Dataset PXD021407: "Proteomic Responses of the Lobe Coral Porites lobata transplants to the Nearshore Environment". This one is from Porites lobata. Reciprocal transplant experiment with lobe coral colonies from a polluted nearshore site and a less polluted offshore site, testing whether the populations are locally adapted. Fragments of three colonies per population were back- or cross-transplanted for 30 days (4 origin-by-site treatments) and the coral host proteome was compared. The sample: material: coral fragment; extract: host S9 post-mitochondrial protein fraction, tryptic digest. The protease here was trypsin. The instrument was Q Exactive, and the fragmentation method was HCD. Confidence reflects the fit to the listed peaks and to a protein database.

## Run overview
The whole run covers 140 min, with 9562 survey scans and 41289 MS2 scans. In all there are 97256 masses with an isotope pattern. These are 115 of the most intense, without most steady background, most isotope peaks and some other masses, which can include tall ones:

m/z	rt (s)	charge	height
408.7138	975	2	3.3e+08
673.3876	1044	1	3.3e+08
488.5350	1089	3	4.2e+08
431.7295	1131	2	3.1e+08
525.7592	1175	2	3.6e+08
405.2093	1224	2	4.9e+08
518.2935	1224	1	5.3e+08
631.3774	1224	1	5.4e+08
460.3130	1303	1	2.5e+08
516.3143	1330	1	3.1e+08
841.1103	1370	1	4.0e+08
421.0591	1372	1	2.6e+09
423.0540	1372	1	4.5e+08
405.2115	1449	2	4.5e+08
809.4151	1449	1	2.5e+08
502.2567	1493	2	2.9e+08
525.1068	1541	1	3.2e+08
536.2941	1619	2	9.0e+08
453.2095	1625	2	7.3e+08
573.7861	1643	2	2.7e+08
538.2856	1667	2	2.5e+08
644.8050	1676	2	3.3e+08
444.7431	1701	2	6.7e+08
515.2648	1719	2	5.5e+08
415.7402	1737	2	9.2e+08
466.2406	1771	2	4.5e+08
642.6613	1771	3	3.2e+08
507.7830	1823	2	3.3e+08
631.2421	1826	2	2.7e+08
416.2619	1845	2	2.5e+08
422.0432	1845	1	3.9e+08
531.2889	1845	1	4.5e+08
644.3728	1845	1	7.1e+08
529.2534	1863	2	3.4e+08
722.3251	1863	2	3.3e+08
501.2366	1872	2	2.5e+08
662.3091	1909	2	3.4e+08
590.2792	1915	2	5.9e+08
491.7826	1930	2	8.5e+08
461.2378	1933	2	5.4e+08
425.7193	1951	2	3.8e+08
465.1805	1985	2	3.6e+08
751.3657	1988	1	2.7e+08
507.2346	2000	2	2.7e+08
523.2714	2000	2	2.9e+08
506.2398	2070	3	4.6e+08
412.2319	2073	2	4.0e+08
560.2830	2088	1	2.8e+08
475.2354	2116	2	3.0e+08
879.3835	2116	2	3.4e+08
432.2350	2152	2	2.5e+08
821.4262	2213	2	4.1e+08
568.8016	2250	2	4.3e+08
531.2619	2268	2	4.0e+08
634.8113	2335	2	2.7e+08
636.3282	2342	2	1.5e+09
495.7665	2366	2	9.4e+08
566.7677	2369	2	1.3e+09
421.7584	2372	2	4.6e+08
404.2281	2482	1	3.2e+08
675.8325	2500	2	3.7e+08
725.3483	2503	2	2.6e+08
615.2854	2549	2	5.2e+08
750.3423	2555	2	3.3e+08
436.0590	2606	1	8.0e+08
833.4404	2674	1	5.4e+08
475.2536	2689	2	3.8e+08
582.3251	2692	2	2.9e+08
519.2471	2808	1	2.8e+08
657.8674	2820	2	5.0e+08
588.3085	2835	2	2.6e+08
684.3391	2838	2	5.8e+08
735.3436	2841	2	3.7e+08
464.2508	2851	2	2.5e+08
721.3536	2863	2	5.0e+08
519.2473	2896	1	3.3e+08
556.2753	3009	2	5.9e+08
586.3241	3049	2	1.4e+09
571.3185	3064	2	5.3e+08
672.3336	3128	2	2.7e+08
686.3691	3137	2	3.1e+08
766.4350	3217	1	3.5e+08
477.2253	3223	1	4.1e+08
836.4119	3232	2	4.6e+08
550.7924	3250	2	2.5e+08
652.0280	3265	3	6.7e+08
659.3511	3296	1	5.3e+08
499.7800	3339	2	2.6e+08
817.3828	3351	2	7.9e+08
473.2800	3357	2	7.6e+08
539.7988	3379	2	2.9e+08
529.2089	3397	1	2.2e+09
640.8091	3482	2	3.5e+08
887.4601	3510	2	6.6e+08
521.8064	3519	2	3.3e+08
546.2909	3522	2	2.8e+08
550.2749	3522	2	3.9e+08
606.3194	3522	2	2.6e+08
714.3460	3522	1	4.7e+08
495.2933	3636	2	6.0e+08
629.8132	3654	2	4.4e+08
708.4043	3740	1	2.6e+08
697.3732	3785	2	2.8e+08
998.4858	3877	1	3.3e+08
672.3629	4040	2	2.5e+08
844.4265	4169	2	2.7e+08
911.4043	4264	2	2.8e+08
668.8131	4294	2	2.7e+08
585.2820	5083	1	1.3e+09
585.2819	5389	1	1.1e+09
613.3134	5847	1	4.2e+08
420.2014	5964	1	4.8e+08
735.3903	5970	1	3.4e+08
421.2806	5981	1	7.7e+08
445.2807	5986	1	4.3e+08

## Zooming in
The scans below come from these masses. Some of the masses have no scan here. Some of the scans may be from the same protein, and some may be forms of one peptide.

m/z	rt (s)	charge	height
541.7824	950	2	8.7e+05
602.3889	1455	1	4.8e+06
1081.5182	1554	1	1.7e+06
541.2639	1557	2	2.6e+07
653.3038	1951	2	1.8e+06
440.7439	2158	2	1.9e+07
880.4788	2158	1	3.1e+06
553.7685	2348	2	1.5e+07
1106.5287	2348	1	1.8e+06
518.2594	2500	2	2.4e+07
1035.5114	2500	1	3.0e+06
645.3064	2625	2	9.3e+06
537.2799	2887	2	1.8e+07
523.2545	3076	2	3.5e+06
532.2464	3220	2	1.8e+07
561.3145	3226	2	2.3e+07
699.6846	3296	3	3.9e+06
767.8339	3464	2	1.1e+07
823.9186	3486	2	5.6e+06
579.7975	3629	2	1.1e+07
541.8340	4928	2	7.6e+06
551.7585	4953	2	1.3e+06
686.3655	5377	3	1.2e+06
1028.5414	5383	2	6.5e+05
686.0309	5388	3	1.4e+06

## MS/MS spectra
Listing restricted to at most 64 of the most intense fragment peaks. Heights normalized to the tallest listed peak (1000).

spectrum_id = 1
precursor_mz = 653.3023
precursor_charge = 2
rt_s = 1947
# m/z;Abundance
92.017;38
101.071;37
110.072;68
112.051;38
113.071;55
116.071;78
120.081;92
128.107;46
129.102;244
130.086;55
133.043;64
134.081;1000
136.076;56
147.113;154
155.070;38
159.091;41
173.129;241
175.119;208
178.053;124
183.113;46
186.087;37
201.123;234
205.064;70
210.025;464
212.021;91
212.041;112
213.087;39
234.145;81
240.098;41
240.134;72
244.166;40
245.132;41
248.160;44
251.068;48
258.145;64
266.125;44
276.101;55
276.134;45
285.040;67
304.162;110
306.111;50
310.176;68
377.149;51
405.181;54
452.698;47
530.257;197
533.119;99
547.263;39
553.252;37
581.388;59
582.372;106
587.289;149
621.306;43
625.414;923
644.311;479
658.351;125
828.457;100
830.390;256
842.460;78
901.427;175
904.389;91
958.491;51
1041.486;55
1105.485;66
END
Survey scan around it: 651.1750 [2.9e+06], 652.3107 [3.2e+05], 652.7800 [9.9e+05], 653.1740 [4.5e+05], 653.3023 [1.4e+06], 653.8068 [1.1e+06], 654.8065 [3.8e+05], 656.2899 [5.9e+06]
Best match: VTGM(ox)AWGPNSNR, 99%
From: Actin-related protein 2/3 complex subunit (PLOB_00043418, A0ABN8PHK3)
Ions assigned: y1 = 175.119; y5 = 587.289; y6 = 644.311; y7 = 830.390; y8 = 901.427; y10 = 1105.485; y10^2 = 553.252; b2 = 201.123; b3 = 258.145; b4 = 405.181; y10-CH4SO = 1041.486; b2-H2O = 183.113; b3-H2O = 240.134; a2 = 173.129; precursor-CH4SO^2 = 621.306; internal GM(ox)A = 276.101; internal TGM(ox) = 306.111; internal TGM(ox)A = 377.149; immonium W = 159.091

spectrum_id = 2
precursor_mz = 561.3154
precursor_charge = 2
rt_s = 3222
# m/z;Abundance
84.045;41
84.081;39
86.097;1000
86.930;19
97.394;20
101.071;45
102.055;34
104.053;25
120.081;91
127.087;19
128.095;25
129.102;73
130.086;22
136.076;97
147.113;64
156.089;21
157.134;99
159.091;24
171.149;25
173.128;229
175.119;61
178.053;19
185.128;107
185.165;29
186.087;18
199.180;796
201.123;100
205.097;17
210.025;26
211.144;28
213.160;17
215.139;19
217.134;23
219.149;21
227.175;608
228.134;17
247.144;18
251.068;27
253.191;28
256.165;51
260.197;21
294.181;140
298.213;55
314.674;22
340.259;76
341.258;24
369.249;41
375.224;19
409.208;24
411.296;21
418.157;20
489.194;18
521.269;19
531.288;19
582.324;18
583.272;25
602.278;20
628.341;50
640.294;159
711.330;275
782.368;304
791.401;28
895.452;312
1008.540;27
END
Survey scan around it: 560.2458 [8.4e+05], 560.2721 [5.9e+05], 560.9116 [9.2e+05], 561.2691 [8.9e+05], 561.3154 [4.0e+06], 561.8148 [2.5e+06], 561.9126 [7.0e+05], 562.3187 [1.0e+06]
Best match: LLLAAGSSDFK, 99%
From: Actin-related protein 2/3 complex subunit (PLOB_00043418, A0ABN8PHK3)
Ions assigned: y1 = 147.113; y2 = 294.181; y3 = 409.208; y5 = 583.272; y6 = 640.294; y7 = 711.330; y8 = 782.368; y9 = 895.452; y10 = 1008.540; b2 = 227.175; b3 = 340.259; b4 = 411.296; y1-H2O = 129.102; y1-NH3 = 130.086; a2 = 199.180; internal LA-CO = 157.134; internal LA = 185.128; internal LAA = 256.165; internal LLA = 298.213; internal LLAA = 369.249; immonium K-NH3 = 84.081; immonium L/I = 86.097; immonium F = 120.081

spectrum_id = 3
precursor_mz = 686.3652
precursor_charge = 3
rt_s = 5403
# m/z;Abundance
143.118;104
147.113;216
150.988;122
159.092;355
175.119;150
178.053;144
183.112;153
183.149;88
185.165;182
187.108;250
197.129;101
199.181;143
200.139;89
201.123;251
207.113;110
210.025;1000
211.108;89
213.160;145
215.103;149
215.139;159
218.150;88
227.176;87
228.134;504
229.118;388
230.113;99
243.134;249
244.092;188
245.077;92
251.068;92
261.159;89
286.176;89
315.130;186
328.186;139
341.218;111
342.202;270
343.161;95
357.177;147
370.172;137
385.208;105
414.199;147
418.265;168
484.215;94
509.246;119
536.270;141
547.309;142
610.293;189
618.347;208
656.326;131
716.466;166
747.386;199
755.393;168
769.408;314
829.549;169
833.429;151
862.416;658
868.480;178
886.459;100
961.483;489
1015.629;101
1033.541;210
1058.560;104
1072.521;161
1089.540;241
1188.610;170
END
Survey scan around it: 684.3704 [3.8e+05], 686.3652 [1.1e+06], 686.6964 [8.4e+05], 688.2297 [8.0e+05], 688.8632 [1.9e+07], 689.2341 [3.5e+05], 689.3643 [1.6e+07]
Best match: IDLIDQAVVQVDEAESLAK isolated at M+1, 99%
From: Small ribosomal subunit protein eS7 (PLOB_00017453, A0ABN8RA44)
Ions assigned: y1 = 147.113; y2 = 218.150; y4 = 418.265; y5 = 547.309; y6 = 618.347; y7 = 747.386; y8 = 862.416; y9 = 961.483; y10 = 1089.540; y11 = 1188.610; b2 = 229.118; b3 = 342.202; b7 = 769.408; b8 = 868.480; y2-H2O = 200.139; y10-NH3 = 1072.521; y10-H2O^2 = 536.270; b2-H2O = 211.108; a2 = 201.123; internal DQA = 315.130; internal QVD = 343.161; internal IDQ = 357.177; internal DQAV = 414.199

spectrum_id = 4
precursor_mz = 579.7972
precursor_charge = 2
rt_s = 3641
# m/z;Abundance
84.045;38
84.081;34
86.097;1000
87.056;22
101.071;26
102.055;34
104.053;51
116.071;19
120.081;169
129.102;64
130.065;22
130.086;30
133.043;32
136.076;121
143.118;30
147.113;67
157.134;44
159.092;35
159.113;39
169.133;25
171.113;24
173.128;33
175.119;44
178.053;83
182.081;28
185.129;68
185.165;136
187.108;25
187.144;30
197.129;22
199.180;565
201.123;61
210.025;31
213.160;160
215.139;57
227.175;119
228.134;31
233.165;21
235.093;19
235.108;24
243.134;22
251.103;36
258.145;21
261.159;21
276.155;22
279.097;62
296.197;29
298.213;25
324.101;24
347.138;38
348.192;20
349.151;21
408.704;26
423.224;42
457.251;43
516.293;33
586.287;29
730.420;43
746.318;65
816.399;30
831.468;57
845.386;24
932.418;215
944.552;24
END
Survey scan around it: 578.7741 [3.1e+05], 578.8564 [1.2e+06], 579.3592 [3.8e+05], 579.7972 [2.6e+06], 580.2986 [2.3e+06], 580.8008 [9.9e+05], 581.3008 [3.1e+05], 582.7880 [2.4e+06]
Best match: LISVC(cam)YFEK, 99%
From: Actin-related protein 2/3 complex subunit (PLOB_00043418, A0ABN8PHK3)
Ions assigned: y1 = 147.113; y2 = 276.155; y3 = 423.224; y4 = 586.287; y5 = 746.318; y6 = 845.386; y7 = 932.418; b2 = 227.175; y1-H2O = 129.102; y1-NH3 = 130.086; y2-H2O = 258.145; b3-H2O = 296.197; a2 = 199.180; internal SV-CO = 159.113; internal IS-CO = 173.128; internal SV = 187.108; internal IS = 201.123; internal C(cam)Y = 324.101; internal SVC(cam) = 347.138; immonium E-H2O = 84.045; immonium K-NH3 = 84.081; immonium L/I = 86.097; immonium E = 102.055; immonium F = 120.081; immonium C(cam) = 133.043; immonium Y = 136.076

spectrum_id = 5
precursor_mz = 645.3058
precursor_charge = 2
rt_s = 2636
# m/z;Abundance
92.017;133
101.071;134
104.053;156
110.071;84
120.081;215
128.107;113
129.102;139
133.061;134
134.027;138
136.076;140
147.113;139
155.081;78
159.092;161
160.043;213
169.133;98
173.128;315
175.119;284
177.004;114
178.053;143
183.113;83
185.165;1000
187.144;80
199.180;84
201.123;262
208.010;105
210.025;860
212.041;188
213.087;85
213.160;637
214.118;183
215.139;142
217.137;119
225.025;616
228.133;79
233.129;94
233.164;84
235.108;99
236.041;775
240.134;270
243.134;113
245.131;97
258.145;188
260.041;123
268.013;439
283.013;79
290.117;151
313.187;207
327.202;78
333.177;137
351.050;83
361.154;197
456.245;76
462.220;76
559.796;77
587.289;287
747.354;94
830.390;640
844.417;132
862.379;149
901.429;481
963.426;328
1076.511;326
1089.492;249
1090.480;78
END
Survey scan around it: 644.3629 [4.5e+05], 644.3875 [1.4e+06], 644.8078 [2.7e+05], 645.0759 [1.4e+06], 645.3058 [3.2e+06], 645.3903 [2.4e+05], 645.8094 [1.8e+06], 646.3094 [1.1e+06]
Against scan 1, this peptide measures about 15.99 Da lighter. Recurring here: scan 1's b2, b3, y1, y5, y7 and y8. Shifted by that mass: scan 1's y10 to 1089.492.
Best match: VTGMAWGPNSNR, 99%
From: Actin-related protein 2/3 complex subunit (PLOB_00043418, A0ABN8PHK3)
Ions assigned: y1 = 175.119; y5 = 587.289; y7 = 830.390; y8 = 901.429; y10 = 1089.492; b2 = 201.123; b3 = 258.145; b2-H2O = 183.113; b3-H2O = 240.134; a2 = 173.128; internal TGM = 290.117; internal TGMA = 361.154; immonium M = 104.053; immonium W = 159.092

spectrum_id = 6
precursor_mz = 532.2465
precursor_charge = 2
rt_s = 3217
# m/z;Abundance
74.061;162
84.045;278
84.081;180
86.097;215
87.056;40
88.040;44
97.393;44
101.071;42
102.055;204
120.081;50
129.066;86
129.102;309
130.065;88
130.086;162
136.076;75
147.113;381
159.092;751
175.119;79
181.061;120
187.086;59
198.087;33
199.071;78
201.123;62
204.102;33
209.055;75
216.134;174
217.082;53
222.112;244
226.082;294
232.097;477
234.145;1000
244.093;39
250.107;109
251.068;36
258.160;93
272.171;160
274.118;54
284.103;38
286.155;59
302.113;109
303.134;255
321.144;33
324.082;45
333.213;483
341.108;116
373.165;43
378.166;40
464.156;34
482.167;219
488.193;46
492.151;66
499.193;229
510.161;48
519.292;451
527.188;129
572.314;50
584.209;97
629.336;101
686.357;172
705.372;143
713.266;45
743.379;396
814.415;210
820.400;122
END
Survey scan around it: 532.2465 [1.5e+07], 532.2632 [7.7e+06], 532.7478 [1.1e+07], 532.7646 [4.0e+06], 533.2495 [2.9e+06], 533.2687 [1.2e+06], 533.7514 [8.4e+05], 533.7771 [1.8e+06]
Best match: ENDWWVSK, 99%
From: Actin-related protein 2/3 complex subunit (PLOB_00043418, A0ABN8PHK3)
Ions assigned: y1 = 147.113; y2 = 234.145; y3 = 333.213; y4 = 519.292; y5 = 705.372; y6 = 820.400; b2 = 244.093; y1-H2O = 129.102; y1-NH3 = 130.086; y2-H2O = 216.134; b2-H2O = 226.082; b3-H2O = 341.108; b4-H2O = 527.188; b5-H2O = 713.266; a1 = 102.055; internal WV-CO = 258.160; internal DW-CO = 274.118; internal WV = 286.155; internal DW = 302.113; internal WW = 373.165; internal DWW = 488.193; immonium E-H2O = 84.045; immonium K-NH3 = 84.081; immonium N = 87.056; immonium D = 88.040; immonium W = 159.092

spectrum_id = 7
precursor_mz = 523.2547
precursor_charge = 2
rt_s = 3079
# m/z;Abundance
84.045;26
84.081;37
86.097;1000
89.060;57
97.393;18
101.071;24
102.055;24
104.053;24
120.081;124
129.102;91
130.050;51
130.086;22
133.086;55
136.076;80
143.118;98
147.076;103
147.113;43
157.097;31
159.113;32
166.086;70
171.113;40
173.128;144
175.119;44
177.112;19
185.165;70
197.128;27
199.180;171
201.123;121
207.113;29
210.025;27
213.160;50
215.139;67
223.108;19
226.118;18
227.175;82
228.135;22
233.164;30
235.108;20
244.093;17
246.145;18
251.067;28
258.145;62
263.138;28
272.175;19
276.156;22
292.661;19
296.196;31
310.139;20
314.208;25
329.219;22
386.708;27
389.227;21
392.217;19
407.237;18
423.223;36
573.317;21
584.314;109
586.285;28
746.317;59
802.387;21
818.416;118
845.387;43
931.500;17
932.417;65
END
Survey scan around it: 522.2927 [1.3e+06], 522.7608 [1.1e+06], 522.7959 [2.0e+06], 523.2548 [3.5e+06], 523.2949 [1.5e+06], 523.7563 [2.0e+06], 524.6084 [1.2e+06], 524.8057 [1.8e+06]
Against scan 4, the neutral mass is about 113.09 Da lighter. The peaks in common include scan 4's y1, y2, y3, y4, y5, y6 and y7.
Best match: ISVC(cam)YFEK, 99%
From: Actin-related protein 2/3 complex subunit (PLOB_00043418, A0ABN8PHK3)
Ions assigned: y1 = 147.113; y2 = 276.156; y3 = 423.223; y4 = 586.285; y5 = 746.317; y6 = 845.387; y7 = 932.417; b2 = 201.123; y1-H2O = 129.102; y1-NH3 = 130.086; y2-H2O = 258.145; a2 = 173.128; immonium E-H2O = 84.045; immonium K-NH3 = 84.081; immonium L/I = 86.097; immonium E = 102.055; immonium F = 120.081; immonium Y = 136.076

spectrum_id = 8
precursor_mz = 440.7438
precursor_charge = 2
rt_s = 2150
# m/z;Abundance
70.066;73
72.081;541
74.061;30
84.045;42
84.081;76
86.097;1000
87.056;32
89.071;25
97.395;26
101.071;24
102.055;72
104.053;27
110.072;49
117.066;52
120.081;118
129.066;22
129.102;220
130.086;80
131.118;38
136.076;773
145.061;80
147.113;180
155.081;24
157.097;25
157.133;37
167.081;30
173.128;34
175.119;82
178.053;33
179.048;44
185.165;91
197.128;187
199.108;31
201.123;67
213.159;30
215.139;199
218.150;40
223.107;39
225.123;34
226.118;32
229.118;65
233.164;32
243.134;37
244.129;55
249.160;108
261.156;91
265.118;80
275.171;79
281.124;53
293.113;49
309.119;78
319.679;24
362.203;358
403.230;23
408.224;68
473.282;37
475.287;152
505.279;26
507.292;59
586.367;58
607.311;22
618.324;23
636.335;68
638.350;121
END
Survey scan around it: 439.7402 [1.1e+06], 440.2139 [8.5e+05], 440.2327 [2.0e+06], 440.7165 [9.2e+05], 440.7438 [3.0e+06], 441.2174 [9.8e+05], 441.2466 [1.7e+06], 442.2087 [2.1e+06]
Best match: ELYISGAK, 95%
From: Small ribosomal subunit protein eS7 (PLOB_00017453, A0ABN8RA44)
Ions assigned: y1 = 147.113; y2 = 218.150; y3 = 275.171; y4 = 362.203; y5 = 475.287; y6 = 638.350; y6^2 = 319.679; b2 = 243.134; y1-H2O = 129.102; y1-NH3 = 130.086; y2-NH3 = 201.123; b2-H2O = 225.123; a1 = 102.055; a2 = 215.139; internal GA-CO = 101.071; internal SG-CO = 117.066; internal GA = 129.066; internal SG = 145.061; immonium E-H2O = 84.045; immonium K-NH3 = 84.081; immonium L/I = 86.097; immonium Y = 136.076

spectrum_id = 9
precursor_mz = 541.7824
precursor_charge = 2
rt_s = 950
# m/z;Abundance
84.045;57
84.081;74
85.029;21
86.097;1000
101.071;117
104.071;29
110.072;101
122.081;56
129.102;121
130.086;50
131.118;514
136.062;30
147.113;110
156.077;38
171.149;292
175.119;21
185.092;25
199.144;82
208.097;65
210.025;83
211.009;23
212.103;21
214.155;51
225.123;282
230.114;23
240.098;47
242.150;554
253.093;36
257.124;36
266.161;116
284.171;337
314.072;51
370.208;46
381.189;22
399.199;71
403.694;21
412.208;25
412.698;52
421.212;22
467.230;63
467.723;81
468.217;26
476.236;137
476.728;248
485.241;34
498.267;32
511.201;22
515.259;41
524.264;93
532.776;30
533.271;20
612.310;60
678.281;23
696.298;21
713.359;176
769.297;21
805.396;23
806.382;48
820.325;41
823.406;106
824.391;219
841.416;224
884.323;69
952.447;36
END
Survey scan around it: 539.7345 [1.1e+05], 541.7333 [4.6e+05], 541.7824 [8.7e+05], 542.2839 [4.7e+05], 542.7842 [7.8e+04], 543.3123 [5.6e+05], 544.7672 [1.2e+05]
Best match: LQQTNVDHK, 99%
From: Small ribosomal subunit protein eS7 (PLOB_00017453, A0ABN8RA44)
Ions assigned: y1 = 147.113; y2 = 284.171; y3 = 399.199; y4 = 498.267; y5 = 612.310; y6 = 713.359; y7 = 841.416; y7^2 = 421.212; y8^2 = 485.241; b2 = 242.150; b3 = 370.208; y1-H2O = 129.102; y1-NH3 = 130.086; y2-H2O = 266.161; y3-H2O = 381.189; y7-H2O = 823.406; y7-NH3 = 824.391; y7-H2O^2 = 412.208; y7-NH3^2 = 412.698; y8-NH3 = 952.447; y8-H2O^2 = 476.236; y8-NH3^2 = 476.728; b2-NH3 = 225.123; a2 = 214.155; precursor-H2O^2 = 532.776; precursor-NH3^2 = 533.271; internal QT-H2O = 212.103; internal QT = 230.114; internal DH = 253.093; internal QQ = 257.124; immonium Q-NH3 = 84.045; immonium K-NH3 = 84.081; immonium L/I = 86.097; immonium Q = 101.071; immonium H = 110.072

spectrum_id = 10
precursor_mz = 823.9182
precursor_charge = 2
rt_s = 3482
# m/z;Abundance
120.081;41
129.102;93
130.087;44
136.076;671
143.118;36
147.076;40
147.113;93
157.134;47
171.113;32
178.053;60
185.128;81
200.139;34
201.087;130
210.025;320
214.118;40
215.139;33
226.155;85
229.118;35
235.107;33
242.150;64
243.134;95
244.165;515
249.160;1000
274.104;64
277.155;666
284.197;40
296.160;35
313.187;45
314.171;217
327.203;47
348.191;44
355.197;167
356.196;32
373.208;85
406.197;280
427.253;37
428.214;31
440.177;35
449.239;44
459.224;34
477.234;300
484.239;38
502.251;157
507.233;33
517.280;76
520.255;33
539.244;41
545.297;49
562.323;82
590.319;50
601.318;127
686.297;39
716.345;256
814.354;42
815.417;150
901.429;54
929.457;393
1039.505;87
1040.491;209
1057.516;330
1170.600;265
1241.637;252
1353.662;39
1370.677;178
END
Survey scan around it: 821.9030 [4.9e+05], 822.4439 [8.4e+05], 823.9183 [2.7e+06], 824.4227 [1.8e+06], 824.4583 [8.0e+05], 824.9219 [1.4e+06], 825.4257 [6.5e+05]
Best match: YLEALQNVDVEEPK, 99%
From: Small ribosomal subunit protein eS7 (PLOB_00017453, A0ABN8RA44)
Ions assigned: y1 = 147.113; y2 = 244.165; y3 = 373.208; y4 = 502.251; y5 = 601.318; y6 = 716.345; y7 = 815.417; y8 = 929.457; y9 = 1057.516; y10 = 1170.600; y11 = 1241.637; y12 = 1370.677; b2 = 277.155; b3 = 406.197; b4 = 477.234; b5 = 590.319; y1-H2O = 129.102; y1-NH3 = 130.087; y2-H2O = 226.155; y3-H2O = 355.197; y4-H2O = 484.239; y9-H2O = 1039.505; y9-NH3 = 1040.491; y9-H2O^2 = 520.255; y12-NH3 = 1353.662; b4-H2O = 459.224; a2 = 249.160; a4 = 449.239; a5 = 562.323; internal AL-CO = 157.134; internal AL = 185.128; internal EA = 201.087; internal NV = 214.118; internal LE-CO = 215.139; internal VE = 229.118; internal LQ = 242.150; internal LE = 243.134; internal LEA-H2O = 296.160; internal ALQ = 313.187; internal LEA = 314.171; internal LEAL = 427.253; internal NVDV = 428.214; immonium Y = 136.076

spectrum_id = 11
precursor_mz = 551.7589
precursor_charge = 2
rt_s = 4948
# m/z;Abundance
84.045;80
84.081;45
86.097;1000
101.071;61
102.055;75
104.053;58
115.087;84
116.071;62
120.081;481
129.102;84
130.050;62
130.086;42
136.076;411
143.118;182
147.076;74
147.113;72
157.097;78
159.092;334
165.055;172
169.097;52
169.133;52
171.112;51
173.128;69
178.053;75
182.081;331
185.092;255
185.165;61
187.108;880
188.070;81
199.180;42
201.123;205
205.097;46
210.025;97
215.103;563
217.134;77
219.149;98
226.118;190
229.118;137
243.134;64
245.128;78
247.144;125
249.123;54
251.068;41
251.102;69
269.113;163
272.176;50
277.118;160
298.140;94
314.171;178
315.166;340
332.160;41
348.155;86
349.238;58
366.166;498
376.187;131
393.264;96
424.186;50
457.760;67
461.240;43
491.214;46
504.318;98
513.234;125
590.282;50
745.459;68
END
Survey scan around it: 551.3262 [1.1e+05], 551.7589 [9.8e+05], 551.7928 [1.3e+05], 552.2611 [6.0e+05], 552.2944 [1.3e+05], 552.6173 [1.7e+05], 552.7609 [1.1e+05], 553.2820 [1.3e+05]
Best match: DVVFEFPSY, 99%
From: Small ribosomal subunit protein eS7 (PLOB_00017453, A0ABN8RA44)
Ions assigned: y1 = 182.081; y2 = 269.113; y3 = 366.166; y4 = 513.234; b2 = 215.103; b3 = 314.171; b4 = 461.240; b5 = 590.282; y2-H2O = 251.102; y3-H2O = 348.155; a2 = 187.108; internal PS-CO = 157.097; internal PS = 185.092; internal FP-CO = 217.134; internal VF-CO = 219.149; internal FP = 245.128; internal VF = 247.144; internal FE-CO = 249.123; internal FE = 277.118; internal FPS = 332.160; internal VFE = 376.187; internal FEF = 424.186; immonium E-H2O = 84.045; immonium E = 102.055; immonium F = 120.081; immonium Y = 136.076

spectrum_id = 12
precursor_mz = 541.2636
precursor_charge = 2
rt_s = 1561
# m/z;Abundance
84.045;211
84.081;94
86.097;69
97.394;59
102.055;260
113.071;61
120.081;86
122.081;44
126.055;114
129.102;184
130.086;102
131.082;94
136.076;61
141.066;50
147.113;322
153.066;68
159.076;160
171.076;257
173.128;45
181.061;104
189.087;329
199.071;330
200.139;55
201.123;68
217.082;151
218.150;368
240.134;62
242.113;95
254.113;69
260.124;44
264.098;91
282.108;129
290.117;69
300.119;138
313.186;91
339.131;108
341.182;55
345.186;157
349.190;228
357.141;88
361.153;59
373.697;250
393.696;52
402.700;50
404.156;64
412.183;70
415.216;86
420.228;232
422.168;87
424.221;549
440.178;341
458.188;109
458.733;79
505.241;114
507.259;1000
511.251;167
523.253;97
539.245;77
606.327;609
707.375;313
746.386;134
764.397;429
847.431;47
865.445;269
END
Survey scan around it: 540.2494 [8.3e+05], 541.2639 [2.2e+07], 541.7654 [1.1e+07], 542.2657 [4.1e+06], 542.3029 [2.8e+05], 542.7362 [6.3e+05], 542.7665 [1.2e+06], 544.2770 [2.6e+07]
Best match: ESTGTVSAMAK, 99%
From: Actin-related protein 2/3 complex subunit (PLOB_00043418, A0ABN8PHK3)
Ions assigned: y1 = 147.113; y2 = 218.150; y3 = 349.190; y4 = 420.228; y5 = 507.259; y6 = 606.327; y7 = 707.375; y8 = 764.397; y9 = 865.445; b2 = 217.082; y1-H2O = 129.102; y1-NH3 = 130.086; y2-H2O = 200.139; y2-NH3 = 201.123; y7-H2O^2 = 345.186; y8-H2O = 746.386; y8-H2O^2 = 373.697; y9-H2O = 847.431; y9-H2O^2 = 424.221; b2-H2O = 199.071; b3-H2O = 300.119; b4-H2O = 357.141; b5-H2O = 458.188; a1 = 102.055; a2 = 189.087; internal TG-CO = 131.082; internal TG-H2O = 141.066; internal TG = 159.076; internal TGT-H2O = 242.113; internal TGT = 260.124; internal SAM = 290.117; internal SAMA = 361.153; immonium E-H2O = 84.045; immonium K-NH3 = 84.081

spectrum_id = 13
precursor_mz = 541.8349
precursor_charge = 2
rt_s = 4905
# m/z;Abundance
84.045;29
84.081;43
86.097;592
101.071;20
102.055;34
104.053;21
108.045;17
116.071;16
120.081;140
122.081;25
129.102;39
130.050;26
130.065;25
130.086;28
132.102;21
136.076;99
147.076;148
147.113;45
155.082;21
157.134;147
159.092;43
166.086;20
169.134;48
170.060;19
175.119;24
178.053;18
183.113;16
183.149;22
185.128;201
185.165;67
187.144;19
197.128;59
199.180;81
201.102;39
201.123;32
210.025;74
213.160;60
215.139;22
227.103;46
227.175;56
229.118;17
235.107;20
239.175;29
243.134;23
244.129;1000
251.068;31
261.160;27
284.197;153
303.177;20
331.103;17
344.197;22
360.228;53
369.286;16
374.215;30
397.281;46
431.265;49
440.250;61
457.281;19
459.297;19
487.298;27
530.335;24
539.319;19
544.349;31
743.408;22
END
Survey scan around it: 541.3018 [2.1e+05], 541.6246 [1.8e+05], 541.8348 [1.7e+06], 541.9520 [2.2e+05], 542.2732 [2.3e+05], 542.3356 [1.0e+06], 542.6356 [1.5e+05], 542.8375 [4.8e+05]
Best match: AIVIFVPVPQ, 99%
From: Small ribosomal subunit protein eS7 (PLOB_00017453, A0ABN8RA44)
Ions assigned: y1 = 147.076; y2 = 244.129; y4 = 440.250; y5 = 539.319; b2 = 185.128; b3 = 284.197; b4 = 397.281; b5 = 544.349; y1-NH3 = 130.050; y2-NH3 = 227.103; a2 = 157.134; a4 = 369.286; internal VP-CO = 169.134; internal IV-CO = 185.165; internal VP = 197.128; internal IV = 213.160; internal IF = 261.160; internal FVP = 344.197; internal VIF = 360.228; internal IFVP = 457.281; internal VIFV = 459.297; immonium Q-NH3 = 84.045; immonium L/I = 86.097; immonium Q = 101.071; immonium F = 120.081

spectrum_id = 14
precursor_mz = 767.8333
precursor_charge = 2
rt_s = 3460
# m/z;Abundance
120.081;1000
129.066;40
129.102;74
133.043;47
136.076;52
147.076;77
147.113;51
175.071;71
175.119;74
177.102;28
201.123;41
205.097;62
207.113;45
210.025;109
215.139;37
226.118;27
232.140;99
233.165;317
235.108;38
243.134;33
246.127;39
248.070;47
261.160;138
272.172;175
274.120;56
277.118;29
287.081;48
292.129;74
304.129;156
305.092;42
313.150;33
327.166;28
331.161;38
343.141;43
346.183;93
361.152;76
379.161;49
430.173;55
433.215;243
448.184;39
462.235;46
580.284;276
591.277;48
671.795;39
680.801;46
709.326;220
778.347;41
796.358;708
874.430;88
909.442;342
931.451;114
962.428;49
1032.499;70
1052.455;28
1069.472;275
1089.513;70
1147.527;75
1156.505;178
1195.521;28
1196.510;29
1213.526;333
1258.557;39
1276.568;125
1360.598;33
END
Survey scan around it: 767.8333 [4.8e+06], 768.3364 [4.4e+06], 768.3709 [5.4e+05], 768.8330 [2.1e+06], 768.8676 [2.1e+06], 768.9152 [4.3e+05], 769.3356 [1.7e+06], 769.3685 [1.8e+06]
Best match: SSFGSC(cam)LSEFSNGR, 99%
From: Actin-related protein 2/3 complex subunit (PLOB_00043418, A0ABN8PHK3)
Ions assigned: y1 = 175.119; y2 = 232.140; y3 = 346.183; y4 = 433.215; y5 = 580.284; y6 = 709.326; y7 = 796.358; y8 = 909.442; y9 = 1069.472; y10 = 1156.505; y11 = 1213.526; y12 = 1360.598; y12^2 = 680.801; b2 = 175.071; b4 = 379.161; y7-H2O = 778.347; y9-NH3 = 1052.455; y11-H2O = 1195.521; y11-NH3 = 1196.510; y12-H2O^2 = 671.795; b3-H2O = 304.129; b4-H2O = 361.152; b5-H2O = 448.184; a2 = 147.076; internal FG-CO = 177.102; internal LS = 201.123; internal FG = 205.097; internal SF-CO = 207.113; internal SF = 235.108; internal C(cam)L-CO = 246.127; internal SC(cam) = 248.070; internal C(cam)L = 274.120; internal EF = 277.118; internal GSC(cam)-H2O = 287.081; internal SFG = 292.129; internal GSC(cam) = 305.092; immonium F = 120.081; immonium C(cam) = 133.043

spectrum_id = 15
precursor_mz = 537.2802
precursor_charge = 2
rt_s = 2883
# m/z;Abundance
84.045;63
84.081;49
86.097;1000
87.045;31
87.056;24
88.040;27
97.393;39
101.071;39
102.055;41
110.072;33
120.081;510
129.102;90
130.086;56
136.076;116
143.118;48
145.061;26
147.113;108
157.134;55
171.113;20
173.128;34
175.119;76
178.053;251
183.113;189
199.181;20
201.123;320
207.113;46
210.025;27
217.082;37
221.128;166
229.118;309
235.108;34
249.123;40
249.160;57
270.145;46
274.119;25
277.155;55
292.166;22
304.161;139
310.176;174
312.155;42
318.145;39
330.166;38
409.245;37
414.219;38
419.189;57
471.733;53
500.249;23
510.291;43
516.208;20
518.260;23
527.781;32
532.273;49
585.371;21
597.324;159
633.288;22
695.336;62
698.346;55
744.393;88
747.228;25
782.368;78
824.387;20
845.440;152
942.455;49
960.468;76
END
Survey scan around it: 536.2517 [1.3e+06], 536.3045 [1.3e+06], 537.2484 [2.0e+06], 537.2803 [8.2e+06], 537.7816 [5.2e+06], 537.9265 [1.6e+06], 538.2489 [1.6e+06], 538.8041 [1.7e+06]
Best match: LDTFSTVYK, 99%
From: Small ribosomal subunit protein eS7 (PLOB_00017453, A0ABN8RA44)
Ions assigned: y1 = 147.113; y2 = 310.176; y3 = 409.245; y4 = 510.291; y5 = 597.324; y6 = 744.393; y7 = 845.440; y8 = 960.468; b2 = 229.118; b3 = 330.166; y1-H2O = 129.102; y1-NH3 = 130.086; y2-H2O = 292.166; y7-H2O^2 = 414.219; y8-H2O = 942.455; y8-H2O^2 = 471.733; b3-H2O = 312.155; a2 = 201.123; internal FS-CO = 207.113; internal DT = 217.082; internal TF-CO = 221.128; internal FS = 235.108; internal TF = 249.123; immonium K-NH3 = 84.081; immonium L/I = 86.097; immonium D = 88.040; immonium F = 120.081; immonium Y = 136.076

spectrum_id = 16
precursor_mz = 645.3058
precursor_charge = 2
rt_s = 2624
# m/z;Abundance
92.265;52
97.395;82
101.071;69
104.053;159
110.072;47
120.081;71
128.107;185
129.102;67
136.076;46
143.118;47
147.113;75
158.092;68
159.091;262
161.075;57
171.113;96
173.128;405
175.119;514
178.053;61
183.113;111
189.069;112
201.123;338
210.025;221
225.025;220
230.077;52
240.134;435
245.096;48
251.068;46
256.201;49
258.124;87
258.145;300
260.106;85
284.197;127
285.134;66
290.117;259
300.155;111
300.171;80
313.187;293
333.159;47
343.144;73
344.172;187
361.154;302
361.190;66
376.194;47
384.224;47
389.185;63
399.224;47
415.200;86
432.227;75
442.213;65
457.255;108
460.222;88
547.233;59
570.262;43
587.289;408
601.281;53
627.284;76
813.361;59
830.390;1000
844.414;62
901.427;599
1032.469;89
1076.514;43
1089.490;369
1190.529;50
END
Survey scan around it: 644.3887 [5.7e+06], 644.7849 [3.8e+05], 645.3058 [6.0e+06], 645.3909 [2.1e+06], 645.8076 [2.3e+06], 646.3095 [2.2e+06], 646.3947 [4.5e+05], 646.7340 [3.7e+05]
Same precursor as scan 5 and at about the same time. Shared peaks include that scan's b2, b3, y1, y5, y7, y8 and y10.
Best match: VTGMAWGPNSNR, 99%
From: Actin-related protein 2/3 complex subunit (PLOB_00043418, A0ABN8PHK3)
Ions assigned: y1 = 175.119; y3 = 376.194; y5 = 587.289; y7 = 830.390; y8 = 901.427; y9 = 1032.469; y10 = 1089.490; y11 = 1190.529; b2 = 201.123; b3 = 258.145; b4 = 389.185; b5 = 460.222; y1-NH3 = 158.092; y5-NH3 = 570.262; y6-NH3 = 627.284; y7-NH3 = 813.361; b2-H2O = 183.113; b3-H2O = 240.134; b5-H2O = 442.213; a2 = 173.128; a4 = 361.190; a5 = 432.227; internal GM-CO = 161.075; internal GM = 189.069; internal AW = 258.124; internal GMA = 260.106; internal TGM = 290.117; internal TGMA = 361.154; immonium M = 104.053; immonium W = 159.091

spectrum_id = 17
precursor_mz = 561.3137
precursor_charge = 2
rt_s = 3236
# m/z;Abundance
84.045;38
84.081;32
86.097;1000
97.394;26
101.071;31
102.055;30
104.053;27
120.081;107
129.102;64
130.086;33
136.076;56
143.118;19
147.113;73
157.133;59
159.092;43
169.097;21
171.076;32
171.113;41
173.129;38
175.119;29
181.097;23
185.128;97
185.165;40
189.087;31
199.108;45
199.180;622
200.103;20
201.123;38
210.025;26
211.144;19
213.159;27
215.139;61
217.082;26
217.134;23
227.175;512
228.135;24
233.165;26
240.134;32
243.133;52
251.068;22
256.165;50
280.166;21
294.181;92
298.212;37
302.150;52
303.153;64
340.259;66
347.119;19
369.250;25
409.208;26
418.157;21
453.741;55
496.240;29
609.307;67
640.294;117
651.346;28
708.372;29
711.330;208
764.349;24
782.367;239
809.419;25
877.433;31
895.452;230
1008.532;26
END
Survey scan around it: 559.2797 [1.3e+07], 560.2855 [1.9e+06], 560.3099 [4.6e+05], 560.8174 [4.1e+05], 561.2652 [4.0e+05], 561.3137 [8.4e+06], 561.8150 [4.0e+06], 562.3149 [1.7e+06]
Same precursor as scan 2 and at about the same time. Recurring here: that scan's y1, y2, y3, y6, y7, y8, y9 and y10.
Best match: LLLAAGSSDFK, 99%
From: Actin-related protein 2/3 complex subunit (PLOB_00043418, A0ABN8PHK3)
Ions assigned: y1 = 147.113; y2 = 294.181; y3 = 409.208; y4 = 496.240; y6 = 640.294; y7 = 711.330; y8 = 782.367; y9 = 895.452; y10 = 1008.532; b2 = 227.175; b3 = 340.259; y1-H2O = 129.102; y1-NH3 = 130.086; y9-H2O = 877.433; a2 = 199.180; internal LA-CO = 157.133; internal LA = 185.128; internal AAG = 200.103; internal LAA = 256.165; internal LLA = 298.212; internal GSSD = 347.119; internal LLAA = 369.250; immonium K-NH3 = 84.081; immonium L/I = 86.097; immonium F = 120.081

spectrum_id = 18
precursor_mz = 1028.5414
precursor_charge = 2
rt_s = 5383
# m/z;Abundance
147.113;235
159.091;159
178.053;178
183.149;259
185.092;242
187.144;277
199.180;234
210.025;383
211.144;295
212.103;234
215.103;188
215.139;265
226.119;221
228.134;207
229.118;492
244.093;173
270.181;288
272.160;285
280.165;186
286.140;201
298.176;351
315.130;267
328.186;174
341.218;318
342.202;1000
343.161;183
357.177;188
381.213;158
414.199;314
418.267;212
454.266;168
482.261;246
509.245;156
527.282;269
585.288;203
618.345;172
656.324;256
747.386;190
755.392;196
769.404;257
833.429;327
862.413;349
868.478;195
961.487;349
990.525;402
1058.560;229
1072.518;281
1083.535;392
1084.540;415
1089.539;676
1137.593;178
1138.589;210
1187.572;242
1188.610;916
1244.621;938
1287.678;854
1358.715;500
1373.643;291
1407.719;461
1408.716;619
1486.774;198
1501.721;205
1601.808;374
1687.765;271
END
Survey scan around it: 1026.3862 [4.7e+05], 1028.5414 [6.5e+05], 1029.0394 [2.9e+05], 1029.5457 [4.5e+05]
Best match: IDLIDQAVVQVDEAESLAK, 99%
From: Small ribosomal subunit protein eS7 (PLOB_00017453, A0ABN8RA44)
Ions assigned: y1 = 147.113; y4 = 418.267; y6 = 618.345; y7 = 747.386; y8 = 862.413; y9 = 961.487; y10 = 1089.539; y11 = 1188.610; y12 = 1287.678; y13 = 1358.715; y14 = 1486.774; y15 = 1601.808; b2 = 229.118; b3 = 342.202; b7 = 769.404; b8 = 868.478; y10-NH3 = 1072.518; internal AVV = 270.181; internal SLA = 272.160; internal DQA = 315.130; internal QVD = 343.161; internal IDQ = 357.177; internal DQAV = 414.199

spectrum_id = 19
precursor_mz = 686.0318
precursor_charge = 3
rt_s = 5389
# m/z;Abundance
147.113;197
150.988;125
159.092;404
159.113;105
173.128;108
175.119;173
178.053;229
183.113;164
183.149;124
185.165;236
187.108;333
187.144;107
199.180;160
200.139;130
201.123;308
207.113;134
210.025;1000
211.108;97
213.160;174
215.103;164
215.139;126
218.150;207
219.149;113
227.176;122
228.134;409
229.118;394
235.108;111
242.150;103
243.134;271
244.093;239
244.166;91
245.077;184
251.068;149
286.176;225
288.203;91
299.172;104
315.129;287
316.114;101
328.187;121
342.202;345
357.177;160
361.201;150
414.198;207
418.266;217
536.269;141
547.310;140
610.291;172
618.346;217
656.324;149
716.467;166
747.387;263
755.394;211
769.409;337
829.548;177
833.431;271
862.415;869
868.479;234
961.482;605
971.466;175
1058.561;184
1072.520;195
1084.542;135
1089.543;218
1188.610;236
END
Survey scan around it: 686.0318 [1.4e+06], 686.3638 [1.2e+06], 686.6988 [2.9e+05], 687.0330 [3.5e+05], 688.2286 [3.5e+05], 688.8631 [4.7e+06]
The same neutral mass as scan 18, in a different charge state and at about the same time. Shared peaks include scan 18's y1, y4, y6, y7, y8, y9, y10 and y11.
Best match: IDLIDQAVVQVDEAESLAK, 99%
From: Small ribosomal subunit protein eS7 (PLOB_00017453, A0ABN8RA44)
Ions assigned: y1 = 147.113; y2 = 218.150; y4 = 418.266; y5 = 547.310; y6 = 618.346; y7 = 747.387; y8 = 862.415; y9 = 961.482; y10 = 1089.543; y11 = 1188.610; b2 = 229.118; b3 = 342.202; b7 = 769.409; b8 = 868.479; y2-H2O = 200.139; y10-NH3 = 1072.520; y10-H2O^2 = 536.269; b2-H2O = 211.108; a2 = 201.123; internal QAV = 299.172; internal DQA = 315.129; internal DEA = 316.114; internal IDQ = 357.177; internal DQAV = 414.198

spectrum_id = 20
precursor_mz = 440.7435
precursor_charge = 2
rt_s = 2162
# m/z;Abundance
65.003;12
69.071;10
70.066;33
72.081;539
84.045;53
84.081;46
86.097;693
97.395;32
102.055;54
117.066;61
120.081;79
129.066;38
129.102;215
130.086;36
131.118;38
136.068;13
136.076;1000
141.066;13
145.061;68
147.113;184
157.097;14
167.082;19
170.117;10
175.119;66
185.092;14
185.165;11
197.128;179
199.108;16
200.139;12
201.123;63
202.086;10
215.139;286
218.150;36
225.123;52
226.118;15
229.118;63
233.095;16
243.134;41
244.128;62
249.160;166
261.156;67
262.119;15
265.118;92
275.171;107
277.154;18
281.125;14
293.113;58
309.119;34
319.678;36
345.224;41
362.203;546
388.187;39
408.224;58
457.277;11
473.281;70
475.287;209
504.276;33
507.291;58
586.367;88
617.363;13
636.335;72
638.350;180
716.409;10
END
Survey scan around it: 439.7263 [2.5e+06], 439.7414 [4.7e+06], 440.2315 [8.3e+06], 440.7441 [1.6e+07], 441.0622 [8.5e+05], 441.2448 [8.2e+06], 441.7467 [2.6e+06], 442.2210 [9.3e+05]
Same precursor as scan 8 and at about the same time. Shared peaks include that scan's b2, y1, y2, y3, y4, y5, y6 and y6^2.
Best match: ELYISGAK, 95%
From: Small ribosomal subunit protein eS7 (PLOB_00017453, A0ABN8RA44)
Ions assigned: y1 = 147.113; y2 = 218.150; y3 = 275.171; y4 = 362.203; y5 = 475.287; y6 = 638.350; y6^2 = 319.678; b2 = 243.134; y1-H2O = 129.102; y1-NH3 = 130.086; y2-H2O = 200.139; y2-NH3 = 201.123; y5-H2O = 457.277; b2-H2O = 225.123; b3-H2O = 388.187; a1 = 102.055; a2 = 215.139; internal SG-CO = 117.066; internal GA = 129.066; internal SG = 145.061; internal LY-CO = 249.160; internal LY = 277.154; immonium E-H2O = 84.045; immonium K-NH3 = 84.081; immonium L/I = 86.097; immonium Y = 136.076

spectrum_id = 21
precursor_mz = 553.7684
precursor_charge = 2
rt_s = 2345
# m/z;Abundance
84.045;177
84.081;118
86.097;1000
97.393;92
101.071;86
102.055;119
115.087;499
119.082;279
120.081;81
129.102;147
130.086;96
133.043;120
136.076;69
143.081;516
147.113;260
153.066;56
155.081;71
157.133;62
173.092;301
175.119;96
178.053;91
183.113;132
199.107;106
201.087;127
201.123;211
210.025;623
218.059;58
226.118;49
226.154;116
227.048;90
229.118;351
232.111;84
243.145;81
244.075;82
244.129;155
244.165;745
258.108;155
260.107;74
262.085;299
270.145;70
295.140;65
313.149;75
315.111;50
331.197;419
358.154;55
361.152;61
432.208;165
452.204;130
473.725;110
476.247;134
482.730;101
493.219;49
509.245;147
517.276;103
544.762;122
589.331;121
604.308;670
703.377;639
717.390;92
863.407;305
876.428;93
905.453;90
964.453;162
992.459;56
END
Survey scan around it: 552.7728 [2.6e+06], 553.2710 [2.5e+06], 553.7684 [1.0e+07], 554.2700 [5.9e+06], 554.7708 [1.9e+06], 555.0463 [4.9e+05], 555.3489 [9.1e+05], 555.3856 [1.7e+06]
Best match: AATC(cam)VSWSPK, 99%
From: Actin-related protein 2/3 complex subunit (PLOB_00043418, A0ABN8PHK3)
Ions assigned: y1 = 147.113; y2 = 244.165; y3 = 331.197; y4 = 517.276; y5 = 604.308; y6 = 703.377; y7 = 863.407; y7^2 = 432.208; y8 = 964.453; y8^2 = 482.730; b2 = 143.081; b3 = 244.129; y1-H2O = 129.102; y1-NH3 = 130.086; y2-H2O = 226.154; y8-H2O^2 = 473.725; y9-H2O^2 = 509.245; b3-H2O = 226.118; a2 = 115.087; precursor-H2O^2 = 544.762; internal AT-H2O = 155.081; internal AT = 173.092; internal C(cam)V-CO = 232.111; internal TC(cam)-H2O = 244.075; internal C(cam)V = 260.107; internal TC(cam) = 262.085; internal TC(cam)V = 361.152; immonium K-NH3 = 84.081; immonium C(cam) = 133.043

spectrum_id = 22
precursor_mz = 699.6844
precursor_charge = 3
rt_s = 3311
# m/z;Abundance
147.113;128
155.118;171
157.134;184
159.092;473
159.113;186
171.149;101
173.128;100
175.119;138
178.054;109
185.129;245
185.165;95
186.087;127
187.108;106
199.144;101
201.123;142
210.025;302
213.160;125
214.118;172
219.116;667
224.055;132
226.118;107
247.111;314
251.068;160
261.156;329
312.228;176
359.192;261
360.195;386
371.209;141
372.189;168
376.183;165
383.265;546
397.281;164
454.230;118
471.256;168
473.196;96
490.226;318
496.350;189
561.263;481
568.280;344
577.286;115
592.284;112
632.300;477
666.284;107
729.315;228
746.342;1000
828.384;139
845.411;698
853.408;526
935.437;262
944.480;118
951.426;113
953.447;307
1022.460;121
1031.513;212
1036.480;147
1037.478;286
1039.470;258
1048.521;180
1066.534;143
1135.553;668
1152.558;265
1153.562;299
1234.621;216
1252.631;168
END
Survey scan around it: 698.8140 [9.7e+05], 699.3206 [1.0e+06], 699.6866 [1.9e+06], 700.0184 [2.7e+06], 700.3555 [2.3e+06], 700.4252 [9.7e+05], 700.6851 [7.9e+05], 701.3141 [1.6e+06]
Best match: LAWVGHDSSISVVNAANDNK, 99%
From: Actin-related protein 2/3 complex subunit (PLOB_00043418, A0ABN8PHK3)
Ions assigned: y1 = 147.113; y2 = 261.156; y3 = 376.183; y4 = 490.226; y5 = 561.263; y6 = 632.300; y7 = 746.342; y8 = 845.411; y9 = 944.480; y10 = 1031.513; b2 = 185.129; b3 = 371.209; b9 = 953.447; b10 = 1066.534; b11 = 1153.562; b11^2 = 577.286; b12 = 1252.631; y4-NH3 = 473.196; y7-NH3 = 729.315; y8-NH3 = 828.384; b9-H2O = 935.437; b10-H2O = 1048.521; b11-H2O = 1135.553; b11-H2O^2 = 568.280; b12-H2O = 1234.621; a2 = 157.134; internal SV-CO = 159.113; internal VV-CO = 171.149; internal SI-CO = 173.128; internal NA = 186.087; internal SV = 187.108; internal VV = 199.144; internal SI = 201.123; internal VN = 214.118; immonium W = 159.092

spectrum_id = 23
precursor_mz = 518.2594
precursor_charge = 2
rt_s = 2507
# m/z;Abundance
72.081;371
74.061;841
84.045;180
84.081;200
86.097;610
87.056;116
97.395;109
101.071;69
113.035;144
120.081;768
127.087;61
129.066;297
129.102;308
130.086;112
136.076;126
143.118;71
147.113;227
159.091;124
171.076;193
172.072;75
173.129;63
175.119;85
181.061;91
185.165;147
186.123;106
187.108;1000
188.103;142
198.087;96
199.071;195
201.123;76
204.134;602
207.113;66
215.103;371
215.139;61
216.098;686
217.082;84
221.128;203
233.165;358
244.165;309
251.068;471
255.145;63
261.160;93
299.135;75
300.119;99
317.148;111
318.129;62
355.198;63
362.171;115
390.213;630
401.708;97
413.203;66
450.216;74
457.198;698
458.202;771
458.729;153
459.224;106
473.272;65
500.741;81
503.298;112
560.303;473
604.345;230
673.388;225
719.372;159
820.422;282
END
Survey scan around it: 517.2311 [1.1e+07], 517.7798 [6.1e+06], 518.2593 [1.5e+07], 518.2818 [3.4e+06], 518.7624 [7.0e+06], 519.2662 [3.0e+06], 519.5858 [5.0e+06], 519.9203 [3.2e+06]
Best match: TNTDTIWGK, 99%
From: Actin-related protein 2/3 complex subunit (PLOB_00043418, A0ABN8PHK3)
Ions assigned: y1 = 147.113; y2 = 204.134; y3 = 390.213; y4 = 503.298; y5 = 604.345; y6 = 719.372; y7 = 820.422; b2 = 216.098; b3 = 317.148; y1-H2O = 129.102; y1-NH3 = 130.086; y2-H2O = 186.123; y2-NH3 = 187.108; y7-H2O^2 = 401.708; y8-H2O^2 = 458.729; y8-NH3^2 = 459.224; b2-H2O = 198.087; b2-NH3 = 199.071; b3-H2O = 299.135; b3-NH3 = 300.119; a1 = 74.061; a2 = 188.103; internal TI = 215.139; internal TD = 217.082; internal TDT = 318.129; immonium K-NH3 = 84.081; immonium L/I = 86.097; immonium N = 87.056; immonium W = 159.091

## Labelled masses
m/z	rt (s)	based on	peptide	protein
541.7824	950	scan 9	LQQTNVDHK	Small ribosomal subunit protein eS7 (A0ABN8RA44)
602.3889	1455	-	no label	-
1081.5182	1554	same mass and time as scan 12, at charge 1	ESTGTVSAMAK	Actin-related protein 2/3 complex subunit (A0ABN8PHK3)
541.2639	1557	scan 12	ESTGTVSAMAK	Actin-related protein 2/3 complex subunit (A0ABN8PHK3)
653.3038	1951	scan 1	VTGM(ox)AWGPNSNR	Actin-related protein 2/3 complex subunit (A0ABN8PHK3)
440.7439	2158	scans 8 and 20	ELYISGAK	Small ribosomal subunit protein eS7 (A0ABN8RA44)
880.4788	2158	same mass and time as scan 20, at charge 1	ELYISGAK	Small ribosomal subunit protein eS7 (A0ABN8RA44)
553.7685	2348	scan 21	AATC(cam)VSWSPK	Actin-related protein 2/3 complex subunit (A0ABN8PHK3)
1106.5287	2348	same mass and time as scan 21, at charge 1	AATC(cam)VSWSPK	Actin-related protein 2/3 complex subunit (A0ABN8PHK3)
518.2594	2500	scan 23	TNTDTIWGK	Actin-related protein 2/3 complex subunit (A0ABN8PHK3)
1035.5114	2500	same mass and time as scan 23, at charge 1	TNTDTIWGK	Actin-related protein 2/3 complex subunit (A0ABN8PHK3)
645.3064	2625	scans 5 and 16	VTGMAWGPNSNR	Actin-related protein 2/3 complex subunit (A0ABN8PHK3)
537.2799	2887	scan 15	LDTFSTVYK	Small ribosomal subunit protein eS7 (A0ABN8RA44)
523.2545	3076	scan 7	ISVC(cam)YFEK	Actin-related protein 2/3 complex subunit (A0ABN8PHK3)
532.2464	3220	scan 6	ENDWWVSK	Actin-related protein 2/3 complex subunit (A0ABN8PHK3)
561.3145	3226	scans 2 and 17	LLLAAGSSDFK	Actin-related protein 2/3 complex subunit (A0ABN8PHK3)
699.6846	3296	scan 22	LAWVGHDSSISVVNAANDNK	Actin-related protein 2/3 complex subunit (A0ABN8PHK3)
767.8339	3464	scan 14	SSFGSC(cam)LSEFSNGR	Actin-related protein 2/3 complex subunit (A0ABN8PHK3)
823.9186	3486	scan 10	YLEALQNVDVEEPK	Small ribosomal subunit protein eS7 (A0ABN8RA44)
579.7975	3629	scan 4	LISVC(cam)YFEK	Actin-related protein 2/3 complex subunit (A0ABN8PHK3)
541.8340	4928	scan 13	AIVIFVPVPQ	Small ribosomal subunit protein eS7 (A0ABN8RA44)
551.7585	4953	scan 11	DVVFEFPSY	Small ribosomal subunit protein eS7 (A0ABN8RA44)
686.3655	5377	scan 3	IDLIDQAVVQVDEAESLAK isolated at M+1	Small ribosomal subunit protein eS7 (A0ABN8RA44)
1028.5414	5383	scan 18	IDLIDQAVVQVDEAESLAK	Small ribosomal subunit protein eS7 (A0ABN8RA44)
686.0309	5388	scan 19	IDLIDQAVVQVDEAESLAK	Small ribosomal subunit protein eS7 (A0ABN8RA44)

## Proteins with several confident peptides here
- Scans 1, 2, 4, 5, 6, 7, 12, 14, 16, 17, 21, 22 and 23: 10 peptides of Actin-related protein 2/3 complex subunit (PLOB_00043418, A0ABN8PHK3). These scans cover residues 58-69, 101-110, 122-138, 158-168, 183-191, 193-206, 222-241 and 296-306 of its 377 residues.
- Scans 3, 8, 9, 10, 11, 13, 15, 18, 19 and 20: 7 peptides of Small ribosomal subunit protein eS7 (PLOB_00017453, A0ABN8RA44). These scans cover residues 123-141, 169-182, 318-325, 334-343, 435-452 and 458-466 of its 467 residues.